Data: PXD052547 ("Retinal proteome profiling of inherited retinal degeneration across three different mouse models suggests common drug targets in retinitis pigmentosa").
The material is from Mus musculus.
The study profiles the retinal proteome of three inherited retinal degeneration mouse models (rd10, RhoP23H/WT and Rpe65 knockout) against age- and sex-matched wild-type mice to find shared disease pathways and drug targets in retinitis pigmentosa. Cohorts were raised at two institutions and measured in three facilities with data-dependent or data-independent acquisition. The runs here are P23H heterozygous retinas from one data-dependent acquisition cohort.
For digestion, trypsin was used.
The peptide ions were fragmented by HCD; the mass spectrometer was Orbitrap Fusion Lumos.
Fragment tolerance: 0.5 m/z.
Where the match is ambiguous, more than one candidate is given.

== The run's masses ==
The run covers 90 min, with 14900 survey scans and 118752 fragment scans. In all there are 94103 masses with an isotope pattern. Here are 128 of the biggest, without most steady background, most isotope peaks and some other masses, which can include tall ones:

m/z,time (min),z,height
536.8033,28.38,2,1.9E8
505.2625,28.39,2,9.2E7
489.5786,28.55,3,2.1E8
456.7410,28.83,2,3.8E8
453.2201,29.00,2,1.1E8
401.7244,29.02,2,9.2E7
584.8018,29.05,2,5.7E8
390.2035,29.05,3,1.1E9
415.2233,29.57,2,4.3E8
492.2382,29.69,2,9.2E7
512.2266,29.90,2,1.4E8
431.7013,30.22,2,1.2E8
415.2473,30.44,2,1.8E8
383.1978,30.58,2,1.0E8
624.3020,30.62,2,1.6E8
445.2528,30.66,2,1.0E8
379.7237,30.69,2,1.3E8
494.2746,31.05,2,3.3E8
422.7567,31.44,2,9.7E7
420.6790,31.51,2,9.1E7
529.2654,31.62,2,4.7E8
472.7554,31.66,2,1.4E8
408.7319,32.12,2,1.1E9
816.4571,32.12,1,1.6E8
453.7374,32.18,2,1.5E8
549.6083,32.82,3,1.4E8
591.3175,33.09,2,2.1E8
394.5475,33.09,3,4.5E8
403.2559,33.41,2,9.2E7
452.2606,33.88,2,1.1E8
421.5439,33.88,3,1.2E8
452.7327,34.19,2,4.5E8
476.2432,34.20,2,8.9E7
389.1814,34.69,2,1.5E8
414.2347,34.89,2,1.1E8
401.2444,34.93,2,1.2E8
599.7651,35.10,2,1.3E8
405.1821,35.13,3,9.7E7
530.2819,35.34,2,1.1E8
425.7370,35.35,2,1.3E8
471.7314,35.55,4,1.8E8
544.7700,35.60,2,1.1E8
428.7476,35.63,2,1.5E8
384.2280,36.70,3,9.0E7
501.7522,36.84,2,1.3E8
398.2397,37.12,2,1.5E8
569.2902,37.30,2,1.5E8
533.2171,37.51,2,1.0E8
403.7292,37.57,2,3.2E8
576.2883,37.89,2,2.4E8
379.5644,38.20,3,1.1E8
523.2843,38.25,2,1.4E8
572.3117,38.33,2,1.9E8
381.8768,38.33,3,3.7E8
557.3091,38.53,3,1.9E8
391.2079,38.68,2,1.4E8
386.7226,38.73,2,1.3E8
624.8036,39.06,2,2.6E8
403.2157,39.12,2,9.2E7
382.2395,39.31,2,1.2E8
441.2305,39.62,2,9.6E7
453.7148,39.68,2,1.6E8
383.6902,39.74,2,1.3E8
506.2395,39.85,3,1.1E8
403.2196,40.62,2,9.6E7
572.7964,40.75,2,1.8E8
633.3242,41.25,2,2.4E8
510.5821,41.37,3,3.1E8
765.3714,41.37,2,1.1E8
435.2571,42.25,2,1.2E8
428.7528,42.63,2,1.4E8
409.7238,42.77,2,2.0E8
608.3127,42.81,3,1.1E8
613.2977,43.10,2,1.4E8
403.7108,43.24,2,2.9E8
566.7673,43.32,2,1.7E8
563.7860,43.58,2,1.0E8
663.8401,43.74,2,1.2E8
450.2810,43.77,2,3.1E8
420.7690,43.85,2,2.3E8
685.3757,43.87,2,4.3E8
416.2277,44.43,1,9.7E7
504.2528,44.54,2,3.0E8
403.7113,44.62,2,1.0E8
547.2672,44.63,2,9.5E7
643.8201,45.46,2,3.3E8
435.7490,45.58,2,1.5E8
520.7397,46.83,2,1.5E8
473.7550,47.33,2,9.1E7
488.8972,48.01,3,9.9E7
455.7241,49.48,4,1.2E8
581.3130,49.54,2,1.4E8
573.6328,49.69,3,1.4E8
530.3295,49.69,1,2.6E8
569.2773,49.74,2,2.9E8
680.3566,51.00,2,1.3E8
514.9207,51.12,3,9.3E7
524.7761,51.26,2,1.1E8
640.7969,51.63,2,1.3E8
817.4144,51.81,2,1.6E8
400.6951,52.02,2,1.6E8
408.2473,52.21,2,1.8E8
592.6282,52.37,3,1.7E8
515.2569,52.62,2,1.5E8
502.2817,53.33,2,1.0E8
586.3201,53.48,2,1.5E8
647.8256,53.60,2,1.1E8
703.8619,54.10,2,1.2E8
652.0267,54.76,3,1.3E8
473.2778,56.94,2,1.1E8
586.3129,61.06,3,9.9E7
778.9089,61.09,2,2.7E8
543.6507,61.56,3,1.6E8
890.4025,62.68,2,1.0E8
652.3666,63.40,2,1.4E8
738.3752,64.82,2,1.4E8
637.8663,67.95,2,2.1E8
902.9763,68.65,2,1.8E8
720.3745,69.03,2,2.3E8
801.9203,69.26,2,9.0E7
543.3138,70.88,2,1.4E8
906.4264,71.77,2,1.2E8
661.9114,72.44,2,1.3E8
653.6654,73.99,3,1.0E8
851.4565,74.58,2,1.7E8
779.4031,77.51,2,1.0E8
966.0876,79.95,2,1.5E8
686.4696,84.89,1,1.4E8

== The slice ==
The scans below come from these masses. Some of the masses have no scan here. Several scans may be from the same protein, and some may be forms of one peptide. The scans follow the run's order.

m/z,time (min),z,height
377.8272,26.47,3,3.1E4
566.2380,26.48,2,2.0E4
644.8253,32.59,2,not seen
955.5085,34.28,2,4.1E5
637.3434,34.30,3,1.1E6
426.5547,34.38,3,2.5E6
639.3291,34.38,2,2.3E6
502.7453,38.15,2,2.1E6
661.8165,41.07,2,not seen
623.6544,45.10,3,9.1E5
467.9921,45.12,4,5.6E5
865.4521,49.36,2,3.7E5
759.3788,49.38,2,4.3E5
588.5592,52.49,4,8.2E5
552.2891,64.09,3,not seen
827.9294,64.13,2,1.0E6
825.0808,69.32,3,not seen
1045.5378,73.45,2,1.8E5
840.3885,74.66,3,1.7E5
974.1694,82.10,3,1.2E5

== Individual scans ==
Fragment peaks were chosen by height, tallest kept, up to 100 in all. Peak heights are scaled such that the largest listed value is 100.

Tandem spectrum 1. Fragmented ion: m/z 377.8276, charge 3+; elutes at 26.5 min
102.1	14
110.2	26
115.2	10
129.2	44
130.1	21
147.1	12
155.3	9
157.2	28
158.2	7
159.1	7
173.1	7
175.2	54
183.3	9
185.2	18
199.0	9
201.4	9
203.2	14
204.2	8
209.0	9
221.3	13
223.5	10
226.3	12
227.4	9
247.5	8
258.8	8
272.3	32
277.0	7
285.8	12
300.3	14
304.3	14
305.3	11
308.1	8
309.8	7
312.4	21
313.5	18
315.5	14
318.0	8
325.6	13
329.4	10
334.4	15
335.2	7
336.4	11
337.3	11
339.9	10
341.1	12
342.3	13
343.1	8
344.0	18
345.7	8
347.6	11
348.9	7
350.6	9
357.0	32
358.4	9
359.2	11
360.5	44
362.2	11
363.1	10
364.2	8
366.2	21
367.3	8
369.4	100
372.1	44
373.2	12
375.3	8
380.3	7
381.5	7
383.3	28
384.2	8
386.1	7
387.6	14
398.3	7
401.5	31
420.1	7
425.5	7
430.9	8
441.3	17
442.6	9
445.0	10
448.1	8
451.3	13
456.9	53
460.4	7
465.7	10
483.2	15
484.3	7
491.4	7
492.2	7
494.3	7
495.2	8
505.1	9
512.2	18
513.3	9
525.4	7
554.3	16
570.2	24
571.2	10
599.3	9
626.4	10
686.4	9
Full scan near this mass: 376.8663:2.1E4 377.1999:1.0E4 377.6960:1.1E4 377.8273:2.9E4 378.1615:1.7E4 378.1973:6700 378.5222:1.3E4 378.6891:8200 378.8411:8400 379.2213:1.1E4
Peptide: DSQDSSEAHR
Confidence in the match: very high
Runners-up: n/a
Annotation: {"175.2": "y1", "312.4": "y2", "383.3": "y3", "512.2": "y4", "599.3": "y5", "300.3": "y5++", "686.4": "y6", "344.0": "y6++", "401.5": "y7++", "203.2": "b2", "375.3": "b7++", "494.3": "y4-H2O", "372.1": "prec-H2O+++", "110.2": "H immonium", "384.2": "y3 M+1"}

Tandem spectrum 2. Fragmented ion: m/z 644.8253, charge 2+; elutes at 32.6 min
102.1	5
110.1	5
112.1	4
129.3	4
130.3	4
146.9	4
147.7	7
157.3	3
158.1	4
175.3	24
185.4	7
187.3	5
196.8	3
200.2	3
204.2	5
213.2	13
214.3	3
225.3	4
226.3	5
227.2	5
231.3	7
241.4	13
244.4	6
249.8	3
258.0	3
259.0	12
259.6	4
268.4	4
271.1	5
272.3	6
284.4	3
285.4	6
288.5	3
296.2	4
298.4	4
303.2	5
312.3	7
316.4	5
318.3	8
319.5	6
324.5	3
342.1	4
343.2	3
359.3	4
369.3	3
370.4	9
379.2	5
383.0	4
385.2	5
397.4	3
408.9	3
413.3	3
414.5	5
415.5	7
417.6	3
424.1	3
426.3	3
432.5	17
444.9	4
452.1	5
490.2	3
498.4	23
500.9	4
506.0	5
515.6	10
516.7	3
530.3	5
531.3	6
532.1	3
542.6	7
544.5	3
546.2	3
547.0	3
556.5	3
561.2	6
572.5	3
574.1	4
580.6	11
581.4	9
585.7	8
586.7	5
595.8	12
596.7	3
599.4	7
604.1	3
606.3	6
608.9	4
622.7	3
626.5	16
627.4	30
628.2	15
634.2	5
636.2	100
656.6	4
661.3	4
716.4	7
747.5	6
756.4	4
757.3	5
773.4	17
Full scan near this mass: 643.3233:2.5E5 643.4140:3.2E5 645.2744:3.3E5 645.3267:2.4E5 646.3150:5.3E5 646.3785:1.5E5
Peptide: QRQEGEAMALR
Confidence in the match: very high
Runners-up: n/a
Annotation: {"175.3": "y1", "359.3": "y3", "747.5": "y7", "413.3": "b3", "599.4": "b5", "385.2": "a3", "636.2": "prec-H2O++"}

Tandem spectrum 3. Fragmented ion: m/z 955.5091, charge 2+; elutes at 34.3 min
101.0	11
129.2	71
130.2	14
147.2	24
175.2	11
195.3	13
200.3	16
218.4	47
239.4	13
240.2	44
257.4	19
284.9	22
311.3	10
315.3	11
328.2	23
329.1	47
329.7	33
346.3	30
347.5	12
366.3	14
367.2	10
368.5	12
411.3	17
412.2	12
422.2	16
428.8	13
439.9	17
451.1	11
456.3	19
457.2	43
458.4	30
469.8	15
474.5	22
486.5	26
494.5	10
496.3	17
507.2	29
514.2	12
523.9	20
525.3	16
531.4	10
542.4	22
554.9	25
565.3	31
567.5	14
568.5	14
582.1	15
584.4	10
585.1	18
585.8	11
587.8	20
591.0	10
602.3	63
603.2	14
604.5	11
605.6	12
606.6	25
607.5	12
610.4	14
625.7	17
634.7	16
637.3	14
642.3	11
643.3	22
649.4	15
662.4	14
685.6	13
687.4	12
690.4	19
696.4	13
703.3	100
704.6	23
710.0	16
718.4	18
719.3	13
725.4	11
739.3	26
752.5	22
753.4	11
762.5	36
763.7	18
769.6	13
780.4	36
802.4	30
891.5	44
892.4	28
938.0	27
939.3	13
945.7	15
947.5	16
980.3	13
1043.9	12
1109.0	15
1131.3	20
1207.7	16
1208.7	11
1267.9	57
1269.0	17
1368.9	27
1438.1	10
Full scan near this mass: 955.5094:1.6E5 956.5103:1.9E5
Peptide: EKGNLTHSLQVTQQQAK
Confidence in the match: very high
Runners-up: n/a
Annotation: {"147.2": "y1", "218.4": "y2", "346.3": "y3", "474.5": "y4", "602.3": "y5", "703.3": "y6", "802.4": "y7", "1267.9": "y11", "1368.9": "y12", "891.5": "y16++", "315.3": "b3", "542.4": "b5", "643.3": "b6", "780.4": "b7", "1207.7": "b11", "129.2": "y1-H2O", "200.3": "y2-H2O", "328.2": "y3-H2O", "456.3": "y4-H2O", "584.4": "y5-H2O", "240.2": "b2-H2O", "411.3": "b4-H2O", "525.3": "b5-NH3", "762.5": "b7-H2O", "752.5": "a7", "603.2": "y5 M+1", "763.7": "b7-H2O M+1", "1208.7": "b11 M+1", "1269.0": "y11 M+1"}

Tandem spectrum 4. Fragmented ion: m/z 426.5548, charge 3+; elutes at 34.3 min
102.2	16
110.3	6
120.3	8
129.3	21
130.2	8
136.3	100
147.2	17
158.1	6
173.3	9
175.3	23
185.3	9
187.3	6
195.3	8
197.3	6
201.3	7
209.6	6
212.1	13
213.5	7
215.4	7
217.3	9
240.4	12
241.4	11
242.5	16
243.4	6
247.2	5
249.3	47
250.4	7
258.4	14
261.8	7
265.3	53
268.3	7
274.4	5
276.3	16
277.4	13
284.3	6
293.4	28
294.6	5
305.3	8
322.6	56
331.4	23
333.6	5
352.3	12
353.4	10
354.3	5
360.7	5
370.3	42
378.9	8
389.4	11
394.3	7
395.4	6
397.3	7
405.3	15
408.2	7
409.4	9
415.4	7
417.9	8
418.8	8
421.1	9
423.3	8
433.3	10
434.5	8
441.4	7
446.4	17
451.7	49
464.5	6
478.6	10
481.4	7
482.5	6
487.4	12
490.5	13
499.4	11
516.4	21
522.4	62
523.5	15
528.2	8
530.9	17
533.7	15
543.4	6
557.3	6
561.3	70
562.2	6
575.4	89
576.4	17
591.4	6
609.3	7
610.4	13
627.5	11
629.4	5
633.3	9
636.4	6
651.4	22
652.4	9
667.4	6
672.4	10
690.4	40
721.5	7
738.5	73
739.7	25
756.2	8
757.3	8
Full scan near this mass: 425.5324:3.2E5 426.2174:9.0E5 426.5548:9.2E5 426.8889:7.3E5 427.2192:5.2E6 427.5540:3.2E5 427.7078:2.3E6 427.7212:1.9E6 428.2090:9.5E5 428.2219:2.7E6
Peptide: KLQEQEAEFR
Confidence in the match: very high
Runners-up: n/a
Annotation: {"175.3": "y1", "522.4": "y4", "651.4": "y5", "575.4": "y9++", "242.5": "b2", "370.3": "b3", "499.4": "b4", "627.5": "b5", "378.9": "b6++", "433.3": "y3-H2O", "352.3": "b3-H2O", "481.4": "b4-H2O", "305.3": "b5-H2O++ or y2-NH3", "120.3": "F immonium", "523.5": "y4 M+1", "652.4": "y5 M+1"}

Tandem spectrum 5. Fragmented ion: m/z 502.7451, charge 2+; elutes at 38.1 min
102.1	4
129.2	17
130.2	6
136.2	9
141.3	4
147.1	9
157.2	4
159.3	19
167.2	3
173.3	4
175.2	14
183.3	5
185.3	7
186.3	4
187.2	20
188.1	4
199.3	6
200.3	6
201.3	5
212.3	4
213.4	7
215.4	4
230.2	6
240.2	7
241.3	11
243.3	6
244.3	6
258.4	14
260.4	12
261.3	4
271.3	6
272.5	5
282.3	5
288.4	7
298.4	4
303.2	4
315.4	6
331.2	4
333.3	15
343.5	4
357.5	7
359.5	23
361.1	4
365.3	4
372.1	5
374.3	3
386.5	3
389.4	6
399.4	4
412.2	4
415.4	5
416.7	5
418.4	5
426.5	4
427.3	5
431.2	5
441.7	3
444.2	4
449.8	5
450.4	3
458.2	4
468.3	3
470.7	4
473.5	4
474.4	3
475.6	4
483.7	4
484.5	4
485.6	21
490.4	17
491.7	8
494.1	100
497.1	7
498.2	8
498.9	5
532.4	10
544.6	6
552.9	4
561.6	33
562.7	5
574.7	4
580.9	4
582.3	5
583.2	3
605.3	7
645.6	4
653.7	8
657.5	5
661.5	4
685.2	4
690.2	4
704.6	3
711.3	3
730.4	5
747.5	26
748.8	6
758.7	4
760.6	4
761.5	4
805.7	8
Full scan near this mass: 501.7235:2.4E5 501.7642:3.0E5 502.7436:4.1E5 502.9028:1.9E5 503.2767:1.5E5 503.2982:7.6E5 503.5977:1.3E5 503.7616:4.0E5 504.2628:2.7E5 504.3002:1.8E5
Against scan 2, this peptide measures about 284.16 Da lighter. Shared peaks include scan 2's y1, y3 and y7. Shifted by that mass: that scan's b5 to 315.4 (b3 here).
Peptide: QEGEAMALR
Confidence in the match: very high
Runners-up: n/a
Annotation: {"175.2": "y1", "288.4": "y2", "359.5": "y3", "490.4": "y4", "561.6": "y5", "747.5": "y7", "258.4": "b2", "315.4": "b3", "240.2": "b2-H2O", "241.3": "b2-NH3", "298.4": "b3-NH3", "427.3": "b4-NH3", "498.2": "b5-NH3", "230.2": "a2", "494.1": "prec-H2O++", "562.7": "y5 M+1"}

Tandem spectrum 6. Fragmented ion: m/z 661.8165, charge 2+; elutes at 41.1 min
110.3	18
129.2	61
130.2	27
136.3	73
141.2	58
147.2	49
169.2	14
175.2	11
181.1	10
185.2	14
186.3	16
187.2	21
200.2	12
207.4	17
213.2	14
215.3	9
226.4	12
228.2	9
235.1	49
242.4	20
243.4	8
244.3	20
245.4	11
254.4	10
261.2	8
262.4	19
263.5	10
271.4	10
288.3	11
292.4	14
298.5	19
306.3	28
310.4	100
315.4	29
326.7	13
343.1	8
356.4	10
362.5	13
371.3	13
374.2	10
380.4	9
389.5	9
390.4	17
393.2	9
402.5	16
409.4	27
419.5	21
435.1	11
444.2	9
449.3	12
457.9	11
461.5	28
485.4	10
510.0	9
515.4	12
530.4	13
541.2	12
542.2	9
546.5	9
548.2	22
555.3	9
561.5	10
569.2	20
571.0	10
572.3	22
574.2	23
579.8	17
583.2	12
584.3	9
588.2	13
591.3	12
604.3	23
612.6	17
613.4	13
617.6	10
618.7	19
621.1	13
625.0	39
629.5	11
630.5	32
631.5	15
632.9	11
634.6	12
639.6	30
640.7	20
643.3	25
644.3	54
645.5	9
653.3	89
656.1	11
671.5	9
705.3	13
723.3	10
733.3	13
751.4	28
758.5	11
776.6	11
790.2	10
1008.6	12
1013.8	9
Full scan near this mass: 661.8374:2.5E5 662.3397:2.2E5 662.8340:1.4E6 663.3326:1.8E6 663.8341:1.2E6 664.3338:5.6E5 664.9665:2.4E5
Peptide: M[+15.9949]SALNESLAQDK
Confidence in the match: very high
Runners-up: n/a
Annotation: {"147.2": "y1", "262.4": "y2", "390.4": "y3", "461.5": "y4", "574.2": "y5", "235.1": "b2", "306.3": "b3", "419.5": "b4", "129.2": "y1-H2O", "288.3": "b3-H2O", "515.4": "b5-H2O"}

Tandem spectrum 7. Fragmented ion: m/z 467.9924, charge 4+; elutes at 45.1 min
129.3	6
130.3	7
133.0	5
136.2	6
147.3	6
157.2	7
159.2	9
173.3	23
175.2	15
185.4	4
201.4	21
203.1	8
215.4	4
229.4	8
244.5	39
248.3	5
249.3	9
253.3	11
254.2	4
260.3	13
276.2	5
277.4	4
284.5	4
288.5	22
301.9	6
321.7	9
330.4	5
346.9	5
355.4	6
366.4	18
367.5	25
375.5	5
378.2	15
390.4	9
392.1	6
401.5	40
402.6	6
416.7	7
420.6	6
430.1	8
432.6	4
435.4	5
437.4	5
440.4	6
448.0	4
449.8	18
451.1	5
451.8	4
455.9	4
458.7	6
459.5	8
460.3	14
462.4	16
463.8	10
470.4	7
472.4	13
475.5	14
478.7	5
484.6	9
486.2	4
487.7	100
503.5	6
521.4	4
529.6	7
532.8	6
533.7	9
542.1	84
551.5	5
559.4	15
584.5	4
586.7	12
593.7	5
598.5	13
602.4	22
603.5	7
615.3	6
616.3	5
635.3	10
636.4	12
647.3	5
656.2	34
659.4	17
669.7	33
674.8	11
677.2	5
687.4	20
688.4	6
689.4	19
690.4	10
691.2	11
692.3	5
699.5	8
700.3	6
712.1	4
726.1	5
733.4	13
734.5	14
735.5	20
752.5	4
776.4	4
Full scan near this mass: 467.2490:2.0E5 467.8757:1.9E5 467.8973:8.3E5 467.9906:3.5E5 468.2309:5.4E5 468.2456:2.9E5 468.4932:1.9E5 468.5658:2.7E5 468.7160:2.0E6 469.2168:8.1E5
Peptide: LRDTEHSQDLDSALLR
Confidence in the match: very high
Runners-up: n/a
Annotation: {"175.2": "y1", "288.5": "y2", "401.5": "y3", "201.4": "y3++", "472.4": "y4", "752.5": "b6", "484.6": "b8++", "542.1": "b9++", "656.2": "b11++", "699.5": "b12++", "253.3": "b2-NH3", "475.5": "b8-H2O++", "559.4": "y5 or y10++", "598.5": "b10++ or b5-NH3", "463.8": "prec-H2O++++", "402.6": "y3 M+1"}

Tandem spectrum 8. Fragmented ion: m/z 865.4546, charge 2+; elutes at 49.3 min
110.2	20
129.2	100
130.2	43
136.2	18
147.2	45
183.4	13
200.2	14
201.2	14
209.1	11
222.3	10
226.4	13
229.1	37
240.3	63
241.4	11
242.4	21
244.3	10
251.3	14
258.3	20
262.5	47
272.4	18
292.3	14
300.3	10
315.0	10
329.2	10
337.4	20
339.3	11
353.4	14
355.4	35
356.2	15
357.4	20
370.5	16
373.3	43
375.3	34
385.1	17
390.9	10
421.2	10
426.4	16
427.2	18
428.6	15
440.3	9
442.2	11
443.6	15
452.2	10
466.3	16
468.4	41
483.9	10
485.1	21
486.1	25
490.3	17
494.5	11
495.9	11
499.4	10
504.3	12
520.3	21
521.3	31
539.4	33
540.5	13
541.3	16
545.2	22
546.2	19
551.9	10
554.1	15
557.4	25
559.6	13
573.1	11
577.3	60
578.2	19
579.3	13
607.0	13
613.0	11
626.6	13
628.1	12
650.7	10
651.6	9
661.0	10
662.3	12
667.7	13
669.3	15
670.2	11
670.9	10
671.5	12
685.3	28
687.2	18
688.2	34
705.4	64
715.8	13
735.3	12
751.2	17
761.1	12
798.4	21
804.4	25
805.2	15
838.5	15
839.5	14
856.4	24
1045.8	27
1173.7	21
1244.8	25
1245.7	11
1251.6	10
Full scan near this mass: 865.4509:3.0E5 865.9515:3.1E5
Peptide: EKDLAQLQVQSDLDK
Confidence in the match: very high
Runners-up: n/a
Annotation: {"147.2": "y1", "262.5": "y2", "375.3": "y3", "490.3": "y4", "577.3": "y5", "705.4": "y6", "804.4": "y7", "1173.7": "y10", "1244.8": "y11", "258.3": "b2", "373.3": "b3", "557.4": "b5", "685.3": "b6", "798.4": "b7", "129.2": "y1-H2O", "240.3": "b2-H2O", "355.4": "b3-H2O", "468.4": "b4-H2O", "539.4": "b5-H2O", "856.4": "prec-H2O++", "578.2": "y5 M+1", "1245.7": "y11 M+1"}

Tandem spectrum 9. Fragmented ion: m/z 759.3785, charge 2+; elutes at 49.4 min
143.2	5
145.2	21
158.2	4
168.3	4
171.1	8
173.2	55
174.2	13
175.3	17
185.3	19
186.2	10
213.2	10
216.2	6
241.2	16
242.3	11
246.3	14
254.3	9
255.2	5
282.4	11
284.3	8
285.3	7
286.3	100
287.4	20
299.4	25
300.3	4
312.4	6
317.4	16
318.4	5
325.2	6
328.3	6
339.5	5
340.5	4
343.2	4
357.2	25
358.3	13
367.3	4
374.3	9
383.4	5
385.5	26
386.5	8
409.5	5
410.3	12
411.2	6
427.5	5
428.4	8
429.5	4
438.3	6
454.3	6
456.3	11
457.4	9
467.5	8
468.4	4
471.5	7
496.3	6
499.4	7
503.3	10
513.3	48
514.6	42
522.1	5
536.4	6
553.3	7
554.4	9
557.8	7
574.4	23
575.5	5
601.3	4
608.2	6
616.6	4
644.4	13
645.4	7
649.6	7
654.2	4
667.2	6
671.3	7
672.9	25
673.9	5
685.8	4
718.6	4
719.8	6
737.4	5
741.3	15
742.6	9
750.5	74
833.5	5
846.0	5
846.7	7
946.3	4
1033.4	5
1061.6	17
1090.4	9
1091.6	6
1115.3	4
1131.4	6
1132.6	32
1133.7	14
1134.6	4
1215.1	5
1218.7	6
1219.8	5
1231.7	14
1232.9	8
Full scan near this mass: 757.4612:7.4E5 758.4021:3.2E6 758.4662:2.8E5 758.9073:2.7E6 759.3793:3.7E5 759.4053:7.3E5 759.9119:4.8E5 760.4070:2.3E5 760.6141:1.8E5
Peptide: QGLQGSLC[+57.0215]VAEQAR as its M+1 isotope
Confidence in the match: high
Runners-up: n/a
Annotation: {"175.3": "y1", "246.3": "y2", "374.3": "y3", "503.3": "y4", "574.4": "y5", "833.5": "y7", "1090.4": "y10", "1218.7": "y11", "299.4": "b3", "427.5": "b4", "357.2": "y3-NH3", "282.4": "b3-NH3", "409.5": "b4-H2O", "410.3": "b4-NH3", "553.3": "b6-H2O", "554.4": "b6-NH3", "456.3": "a5", "575.5": "y5 M+1", "1091.6": "y10 M+1", "1219.8": "y11 M+1"}

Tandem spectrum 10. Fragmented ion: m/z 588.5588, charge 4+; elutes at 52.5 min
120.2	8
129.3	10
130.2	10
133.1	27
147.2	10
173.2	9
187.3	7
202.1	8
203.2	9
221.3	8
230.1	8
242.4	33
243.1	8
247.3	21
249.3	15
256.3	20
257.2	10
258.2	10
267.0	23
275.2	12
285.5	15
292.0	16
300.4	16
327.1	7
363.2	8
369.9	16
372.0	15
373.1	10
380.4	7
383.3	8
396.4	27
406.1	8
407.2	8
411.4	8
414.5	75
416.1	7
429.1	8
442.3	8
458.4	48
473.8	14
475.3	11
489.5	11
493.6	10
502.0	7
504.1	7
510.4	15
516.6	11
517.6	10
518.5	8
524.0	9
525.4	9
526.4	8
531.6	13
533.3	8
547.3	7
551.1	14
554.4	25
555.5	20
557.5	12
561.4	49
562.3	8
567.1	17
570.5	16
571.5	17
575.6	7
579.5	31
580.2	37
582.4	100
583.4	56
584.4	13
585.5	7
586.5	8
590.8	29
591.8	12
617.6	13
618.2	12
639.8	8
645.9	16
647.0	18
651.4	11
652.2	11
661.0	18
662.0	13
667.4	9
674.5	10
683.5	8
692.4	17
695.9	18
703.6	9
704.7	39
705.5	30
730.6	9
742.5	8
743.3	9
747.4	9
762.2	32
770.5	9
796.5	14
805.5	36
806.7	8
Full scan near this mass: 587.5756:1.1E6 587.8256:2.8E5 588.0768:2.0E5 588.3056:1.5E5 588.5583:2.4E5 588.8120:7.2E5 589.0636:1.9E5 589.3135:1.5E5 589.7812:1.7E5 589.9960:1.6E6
Peptide: RGLSPAC[+57.0215]SDSSTLTLIHSALHK
Confidence in the match: very high
Runners-up: n/a
Annotation: {"147.2": "y1", "692.4": "y6", "805.5": "y7", "617.6": "y11++", "661.0": "y12++", "704.7": "y13++", "762.2": "y14++", "256.3": "b5++", "582.4": "b6", "742.5": "b7", "130.2": "y1-NH3", "806.7": "y7 M+1"}

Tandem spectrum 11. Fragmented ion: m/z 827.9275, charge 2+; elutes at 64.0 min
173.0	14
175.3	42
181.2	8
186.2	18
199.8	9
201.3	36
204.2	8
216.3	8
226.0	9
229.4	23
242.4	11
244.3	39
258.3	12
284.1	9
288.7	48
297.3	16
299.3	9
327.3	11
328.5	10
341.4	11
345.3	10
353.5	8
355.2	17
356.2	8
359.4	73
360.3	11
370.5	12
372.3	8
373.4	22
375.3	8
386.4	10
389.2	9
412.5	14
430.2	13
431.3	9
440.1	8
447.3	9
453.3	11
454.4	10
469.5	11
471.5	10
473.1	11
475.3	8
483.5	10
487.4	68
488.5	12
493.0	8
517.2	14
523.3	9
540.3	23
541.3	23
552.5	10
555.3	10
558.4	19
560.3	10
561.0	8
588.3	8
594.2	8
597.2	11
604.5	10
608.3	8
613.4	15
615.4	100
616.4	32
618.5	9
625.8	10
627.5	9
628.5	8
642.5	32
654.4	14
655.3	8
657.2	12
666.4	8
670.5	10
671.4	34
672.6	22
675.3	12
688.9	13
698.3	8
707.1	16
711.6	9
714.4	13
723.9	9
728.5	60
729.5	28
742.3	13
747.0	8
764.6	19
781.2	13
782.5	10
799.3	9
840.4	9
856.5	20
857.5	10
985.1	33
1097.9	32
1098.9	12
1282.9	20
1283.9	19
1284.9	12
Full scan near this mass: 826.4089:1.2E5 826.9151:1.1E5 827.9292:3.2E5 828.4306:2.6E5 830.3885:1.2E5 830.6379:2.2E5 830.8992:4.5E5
Peptide: GDAEGQLQQLQQALR
Confidence in the match: very high
Runners-up: n/a
Annotation: {"175.3": "y1", "359.4": "y3", "487.4": "y4", "615.4": "y5", "728.5": "y6", "856.5": "y7", "493.0": "y8++", "1097.9": "y9", "1282.9": "y11", "173.0": "b2", "244.3": "b3", "373.4": "b4", "430.2": "b5", "558.4": "b6", "671.4": "b7", "341.4": "y3-H2O", "469.5": "y4-H2O", "711.6": "y6-NH3", "355.2": "b4-H2O", "540.3": "b6-H2O", "541.3": "b6-NH3", "654.4": "b7-NH3", "782.5": "b8-NH3", "216.3": "a3", "345.3": "a4", "360.3": "y3 M+1", "488.5": "y4 M+1", "616.4": "y5 M+1", "729.5": "y6 M+1", "857.5": "y7 M+1", "1098.9": "y9 M+1", "1283.9": "y11 M+1"}

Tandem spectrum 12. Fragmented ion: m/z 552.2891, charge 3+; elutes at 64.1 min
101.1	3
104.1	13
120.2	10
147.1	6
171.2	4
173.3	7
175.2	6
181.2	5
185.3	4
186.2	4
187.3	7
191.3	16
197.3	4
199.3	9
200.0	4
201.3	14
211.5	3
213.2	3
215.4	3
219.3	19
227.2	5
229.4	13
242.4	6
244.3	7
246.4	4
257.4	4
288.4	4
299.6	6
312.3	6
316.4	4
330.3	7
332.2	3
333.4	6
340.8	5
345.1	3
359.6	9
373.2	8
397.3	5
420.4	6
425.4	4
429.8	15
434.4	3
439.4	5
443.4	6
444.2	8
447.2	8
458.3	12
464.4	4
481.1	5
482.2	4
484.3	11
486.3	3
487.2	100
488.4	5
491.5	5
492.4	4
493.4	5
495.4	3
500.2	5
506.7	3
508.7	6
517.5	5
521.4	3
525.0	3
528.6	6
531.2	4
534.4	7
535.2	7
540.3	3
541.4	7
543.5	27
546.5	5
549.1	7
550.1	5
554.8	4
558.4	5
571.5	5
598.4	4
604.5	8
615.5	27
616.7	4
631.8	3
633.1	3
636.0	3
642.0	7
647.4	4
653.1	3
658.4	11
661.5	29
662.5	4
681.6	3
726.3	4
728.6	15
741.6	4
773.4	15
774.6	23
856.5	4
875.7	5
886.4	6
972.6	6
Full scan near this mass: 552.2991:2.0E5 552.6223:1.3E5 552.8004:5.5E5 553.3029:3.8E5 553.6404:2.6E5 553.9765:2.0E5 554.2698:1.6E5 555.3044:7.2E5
The same neutral mass as scan 11, at another charge and at about the same time. The peaks in common include that scan's b2, b4, b6, y1, y3, y4, y5 and y6.
Peptide: GDAEGQLQQLQQALR
Confidence in the match: very high
Runners-up: n/a
Annotation: {"175.2": "y1", "288.4": "y2", "359.6": "y3", "487.2": "y4", "615.5": "y5", "728.6": "y6", "173.3": "b2", "373.2": "b4", "558.4": "b6"}

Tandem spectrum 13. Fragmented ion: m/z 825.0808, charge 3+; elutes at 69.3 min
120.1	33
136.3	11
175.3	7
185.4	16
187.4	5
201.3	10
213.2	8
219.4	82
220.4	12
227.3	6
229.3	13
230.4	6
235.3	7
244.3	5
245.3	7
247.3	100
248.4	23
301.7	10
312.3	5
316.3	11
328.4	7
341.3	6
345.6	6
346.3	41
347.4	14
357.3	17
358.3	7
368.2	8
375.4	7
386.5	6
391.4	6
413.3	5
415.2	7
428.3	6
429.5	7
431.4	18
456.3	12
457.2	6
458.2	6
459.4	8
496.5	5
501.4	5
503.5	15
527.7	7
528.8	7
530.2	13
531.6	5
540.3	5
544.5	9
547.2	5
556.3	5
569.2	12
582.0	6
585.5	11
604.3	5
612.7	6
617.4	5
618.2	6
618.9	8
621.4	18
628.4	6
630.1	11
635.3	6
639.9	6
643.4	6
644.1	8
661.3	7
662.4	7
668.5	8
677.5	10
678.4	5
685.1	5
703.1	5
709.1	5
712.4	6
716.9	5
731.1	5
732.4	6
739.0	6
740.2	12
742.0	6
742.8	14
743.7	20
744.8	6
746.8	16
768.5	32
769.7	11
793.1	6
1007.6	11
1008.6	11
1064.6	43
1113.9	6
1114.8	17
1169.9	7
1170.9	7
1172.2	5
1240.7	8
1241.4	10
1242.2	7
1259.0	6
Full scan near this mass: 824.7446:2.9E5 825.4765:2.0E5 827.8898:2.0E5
Peptide: VFVLDEADVMIATQGHQDQSIR as its M+1 isotope
Confidence in the match: high
Runners-up: n/a
Annotation: {"175.3": "y1", "375.4": "y3", "503.5": "y4", "746.8": "y6", "1169.9": "y10", "585.5": "y10++", "1240.7": "y11", "677.5": "y12++", "1007.6": "y18++", "1113.9": "y20++", "247.3": "b2", "346.3": "b3", "459.4": "b4", "703.1": "b13++", "668.5": "y12-H2O++", "229.3": "b2-H2O", "328.4": "b3-H2O", "219.4": "a2", "431.4": "a4", "742.8": "y13++ or y20+++", "120.1": "F immonium"}

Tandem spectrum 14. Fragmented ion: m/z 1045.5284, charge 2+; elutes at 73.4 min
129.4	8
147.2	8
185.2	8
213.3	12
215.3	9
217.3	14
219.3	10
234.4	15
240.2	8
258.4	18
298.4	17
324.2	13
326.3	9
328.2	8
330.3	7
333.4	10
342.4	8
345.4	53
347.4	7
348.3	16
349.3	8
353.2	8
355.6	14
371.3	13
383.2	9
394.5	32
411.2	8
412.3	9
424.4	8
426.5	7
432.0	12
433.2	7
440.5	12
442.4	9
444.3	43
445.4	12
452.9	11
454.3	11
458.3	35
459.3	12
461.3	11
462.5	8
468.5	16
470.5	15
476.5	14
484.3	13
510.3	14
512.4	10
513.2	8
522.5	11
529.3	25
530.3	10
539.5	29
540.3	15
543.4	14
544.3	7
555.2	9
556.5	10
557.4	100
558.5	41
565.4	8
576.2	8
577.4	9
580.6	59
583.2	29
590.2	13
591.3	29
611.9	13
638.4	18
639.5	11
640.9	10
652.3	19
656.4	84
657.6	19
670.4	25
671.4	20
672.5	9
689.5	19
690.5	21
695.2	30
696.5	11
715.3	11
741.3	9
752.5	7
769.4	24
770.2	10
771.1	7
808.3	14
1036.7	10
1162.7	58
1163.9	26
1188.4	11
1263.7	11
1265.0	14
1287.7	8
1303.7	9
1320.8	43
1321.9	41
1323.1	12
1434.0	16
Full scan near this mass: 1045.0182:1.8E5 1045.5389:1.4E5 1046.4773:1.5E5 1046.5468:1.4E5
Peptide: VSEQIVIGTPGTVLDWC[+57.0215]SK as its M+1 isotope
Confidence in the match: high
Runners-up: n/a
Annotation: {"147.2": "y1", "234.4": "y2", "394.5": "y3", "580.6": "y4", "695.2": "y5", "808.3": "y6", "1162.7": "y10", "1263.7": "y11", "1320.8": "y12", "1434.0": "y13", "444.3": "b4", "557.4": "b5", "656.4": "b6", "769.4": "b7", "217.3": "y2-NH3", "1303.7": "y12-NH3", "426.5": "b4-H2O", "539.5": "b5-H2O", "638.4": "b6-H2O", "752.5": "b7-NH3", "445.4": "b4 M+1", "558.5": "b5 M+1", "770.2": "b7 M+1", "1321.9": "y12 M+1"}

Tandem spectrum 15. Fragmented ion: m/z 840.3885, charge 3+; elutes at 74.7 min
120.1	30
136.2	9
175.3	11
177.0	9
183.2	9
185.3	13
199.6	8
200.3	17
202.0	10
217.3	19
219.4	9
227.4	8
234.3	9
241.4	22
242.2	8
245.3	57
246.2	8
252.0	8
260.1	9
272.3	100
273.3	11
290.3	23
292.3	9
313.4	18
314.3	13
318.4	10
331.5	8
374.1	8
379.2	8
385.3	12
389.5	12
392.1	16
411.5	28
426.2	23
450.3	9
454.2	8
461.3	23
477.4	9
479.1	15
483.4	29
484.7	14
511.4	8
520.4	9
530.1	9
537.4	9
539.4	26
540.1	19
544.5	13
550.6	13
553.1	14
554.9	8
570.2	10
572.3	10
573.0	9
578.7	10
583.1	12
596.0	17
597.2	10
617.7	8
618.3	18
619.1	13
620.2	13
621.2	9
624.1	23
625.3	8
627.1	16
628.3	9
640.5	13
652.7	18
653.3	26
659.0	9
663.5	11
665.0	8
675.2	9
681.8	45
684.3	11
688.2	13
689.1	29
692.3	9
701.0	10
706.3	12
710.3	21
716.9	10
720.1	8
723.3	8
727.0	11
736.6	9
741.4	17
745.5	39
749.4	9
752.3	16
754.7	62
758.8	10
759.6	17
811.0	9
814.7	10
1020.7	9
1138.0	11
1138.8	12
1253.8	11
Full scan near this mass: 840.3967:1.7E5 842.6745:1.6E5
Peptide: DEFSYQEMIAN[+0.9840]LPLC[+57.0215]SHPNPR
Confidence in the match: low
Runners-up: DEFSYQEMIANLPLC[+57.0215]SHPNPR as its M+1 isotope (very low); DEFSYQEMIANLPLC[+57.0215]SHPN[+0.9840]PR (very low)
Annotation (first sequence): {"175.3": "y1", "272.3": "y2", "483.4": "y4", "596.0": "y10++", "689.1": "y12++", "745.5": "y13++", "811.0": "y14++", "245.3": "b2", "227.4": "b2-H2O", "461.3": "b4-H2O", "217.3": "a2", "120.1": "F immonium", "136.2": "Y immonium"}

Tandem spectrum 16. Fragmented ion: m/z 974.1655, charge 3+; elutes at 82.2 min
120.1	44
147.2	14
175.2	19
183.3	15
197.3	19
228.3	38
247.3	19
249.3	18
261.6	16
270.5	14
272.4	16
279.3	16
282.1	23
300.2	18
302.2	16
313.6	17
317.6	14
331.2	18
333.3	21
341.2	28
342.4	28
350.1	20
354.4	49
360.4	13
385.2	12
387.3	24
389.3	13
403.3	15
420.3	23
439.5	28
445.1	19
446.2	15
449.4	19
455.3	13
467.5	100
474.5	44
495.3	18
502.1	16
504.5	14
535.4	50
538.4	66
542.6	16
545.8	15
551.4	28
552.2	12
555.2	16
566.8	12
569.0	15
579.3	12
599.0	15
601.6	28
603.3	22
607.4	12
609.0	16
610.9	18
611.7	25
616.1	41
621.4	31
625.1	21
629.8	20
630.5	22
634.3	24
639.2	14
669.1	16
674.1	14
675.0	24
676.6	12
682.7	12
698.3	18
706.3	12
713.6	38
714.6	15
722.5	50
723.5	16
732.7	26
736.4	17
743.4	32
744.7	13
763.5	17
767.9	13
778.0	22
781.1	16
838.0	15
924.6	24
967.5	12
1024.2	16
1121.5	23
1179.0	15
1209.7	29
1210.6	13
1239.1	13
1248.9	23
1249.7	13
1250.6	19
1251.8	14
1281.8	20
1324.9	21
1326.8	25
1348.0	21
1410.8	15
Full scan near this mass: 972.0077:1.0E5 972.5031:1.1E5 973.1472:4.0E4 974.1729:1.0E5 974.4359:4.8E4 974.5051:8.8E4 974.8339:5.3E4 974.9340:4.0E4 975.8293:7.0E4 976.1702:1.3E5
Peptide: ASSIPGHPLQLFVFTDGEVSDTFSVIR as its M+1 isotope
Confidence in the match: very low
Runners-up: ASSIPGHPLQ[+0.9840]LFVFTDGEVSDTFSVIR (very low)
Annotation (first sequence): {"175.2": "y1", "387.3": "y3", "474.5": "y4", "621.4": "y5", "722.5": "y6", "924.6": "y8", "1209.7": "y11", "713.6": "y13++", "551.4": "b11++", "625.1": "b12++", "228.3": "b3-H2O", "331.2": "a4", "120.1": "F immonium", "723.5": "y6 M+1", "1210.6": "y11 M+1"}

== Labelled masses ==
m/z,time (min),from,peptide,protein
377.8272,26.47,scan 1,DSQDSSEAHR,Crocc
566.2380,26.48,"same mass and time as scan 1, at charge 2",DSQDSSEAHR,Crocc
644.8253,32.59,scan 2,QRQEGEAMALR,Crocc
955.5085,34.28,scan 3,EKGNLTHSLQVTQQQAK,Crocc
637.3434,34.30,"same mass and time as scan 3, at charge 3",EKGNLTHSLQVTQQQAK,Crocc
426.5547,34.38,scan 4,KLQEQEAEFR,Crocc
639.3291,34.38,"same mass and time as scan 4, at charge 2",KLQEQEAEFR,Crocc
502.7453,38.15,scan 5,QEGEAMALR,Crocc
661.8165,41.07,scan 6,M[+15.9949]SALNESLAQDK,Crocc
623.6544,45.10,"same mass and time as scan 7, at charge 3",LRDTEHSQDLDSALLR,Crocc
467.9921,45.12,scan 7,LRDTEHSQDLDSALLR,Crocc
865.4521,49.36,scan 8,EKDLAQLQVQSDLDK,Crocc
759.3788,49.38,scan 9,QGLQGSLC[+57.0215]VAEQAR as its M+1 isotope,Crocc
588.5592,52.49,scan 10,RGLSPAC[+57.0215]SDSSTLTLIHSALHK,Crocc
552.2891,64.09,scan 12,GDAEGQLQQLQQALR,Crocc
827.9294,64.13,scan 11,GDAEGQLQQLQQALR,Crocc
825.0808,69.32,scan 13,VFVLDEADVMIATQGHQDQSIR as its M+1 isotope,Ddx19a
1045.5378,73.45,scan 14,VSEQIVIGTPGTVLDWC[+57.0215]SK as its M+1 isotope,Ddx19a
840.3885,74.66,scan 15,DEFSYQEMIAN[+0.9840]LPLC[+57.0215]SHPNPR (modification uncertain),Srm
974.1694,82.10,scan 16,ASSIPGHPLQLFVFTDGEVSDTFSVIR as its M+1 isotope (only a guess),"Vwa5a, if the peptide is right"

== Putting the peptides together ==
- Scans 1, 2, 3, 4, 5, 6, 7, 8, 9, 10, 11 and 12: 11 peptides of Rootletin (Crocc, Q8CJ40). These scans cover residues 208-223, 380-394, 510-531, 605-621, 742-753, 803-816, 1187-1196, 1352-1361 and 1799-1824 of its 2009 residues.
- Scans 13 and 14: 2 peptides of ATP-dependent RNA helicase DDX19A (Ddx19a, Q61655). These scans cover residues 208-226 and 237-258 of its 478 residues.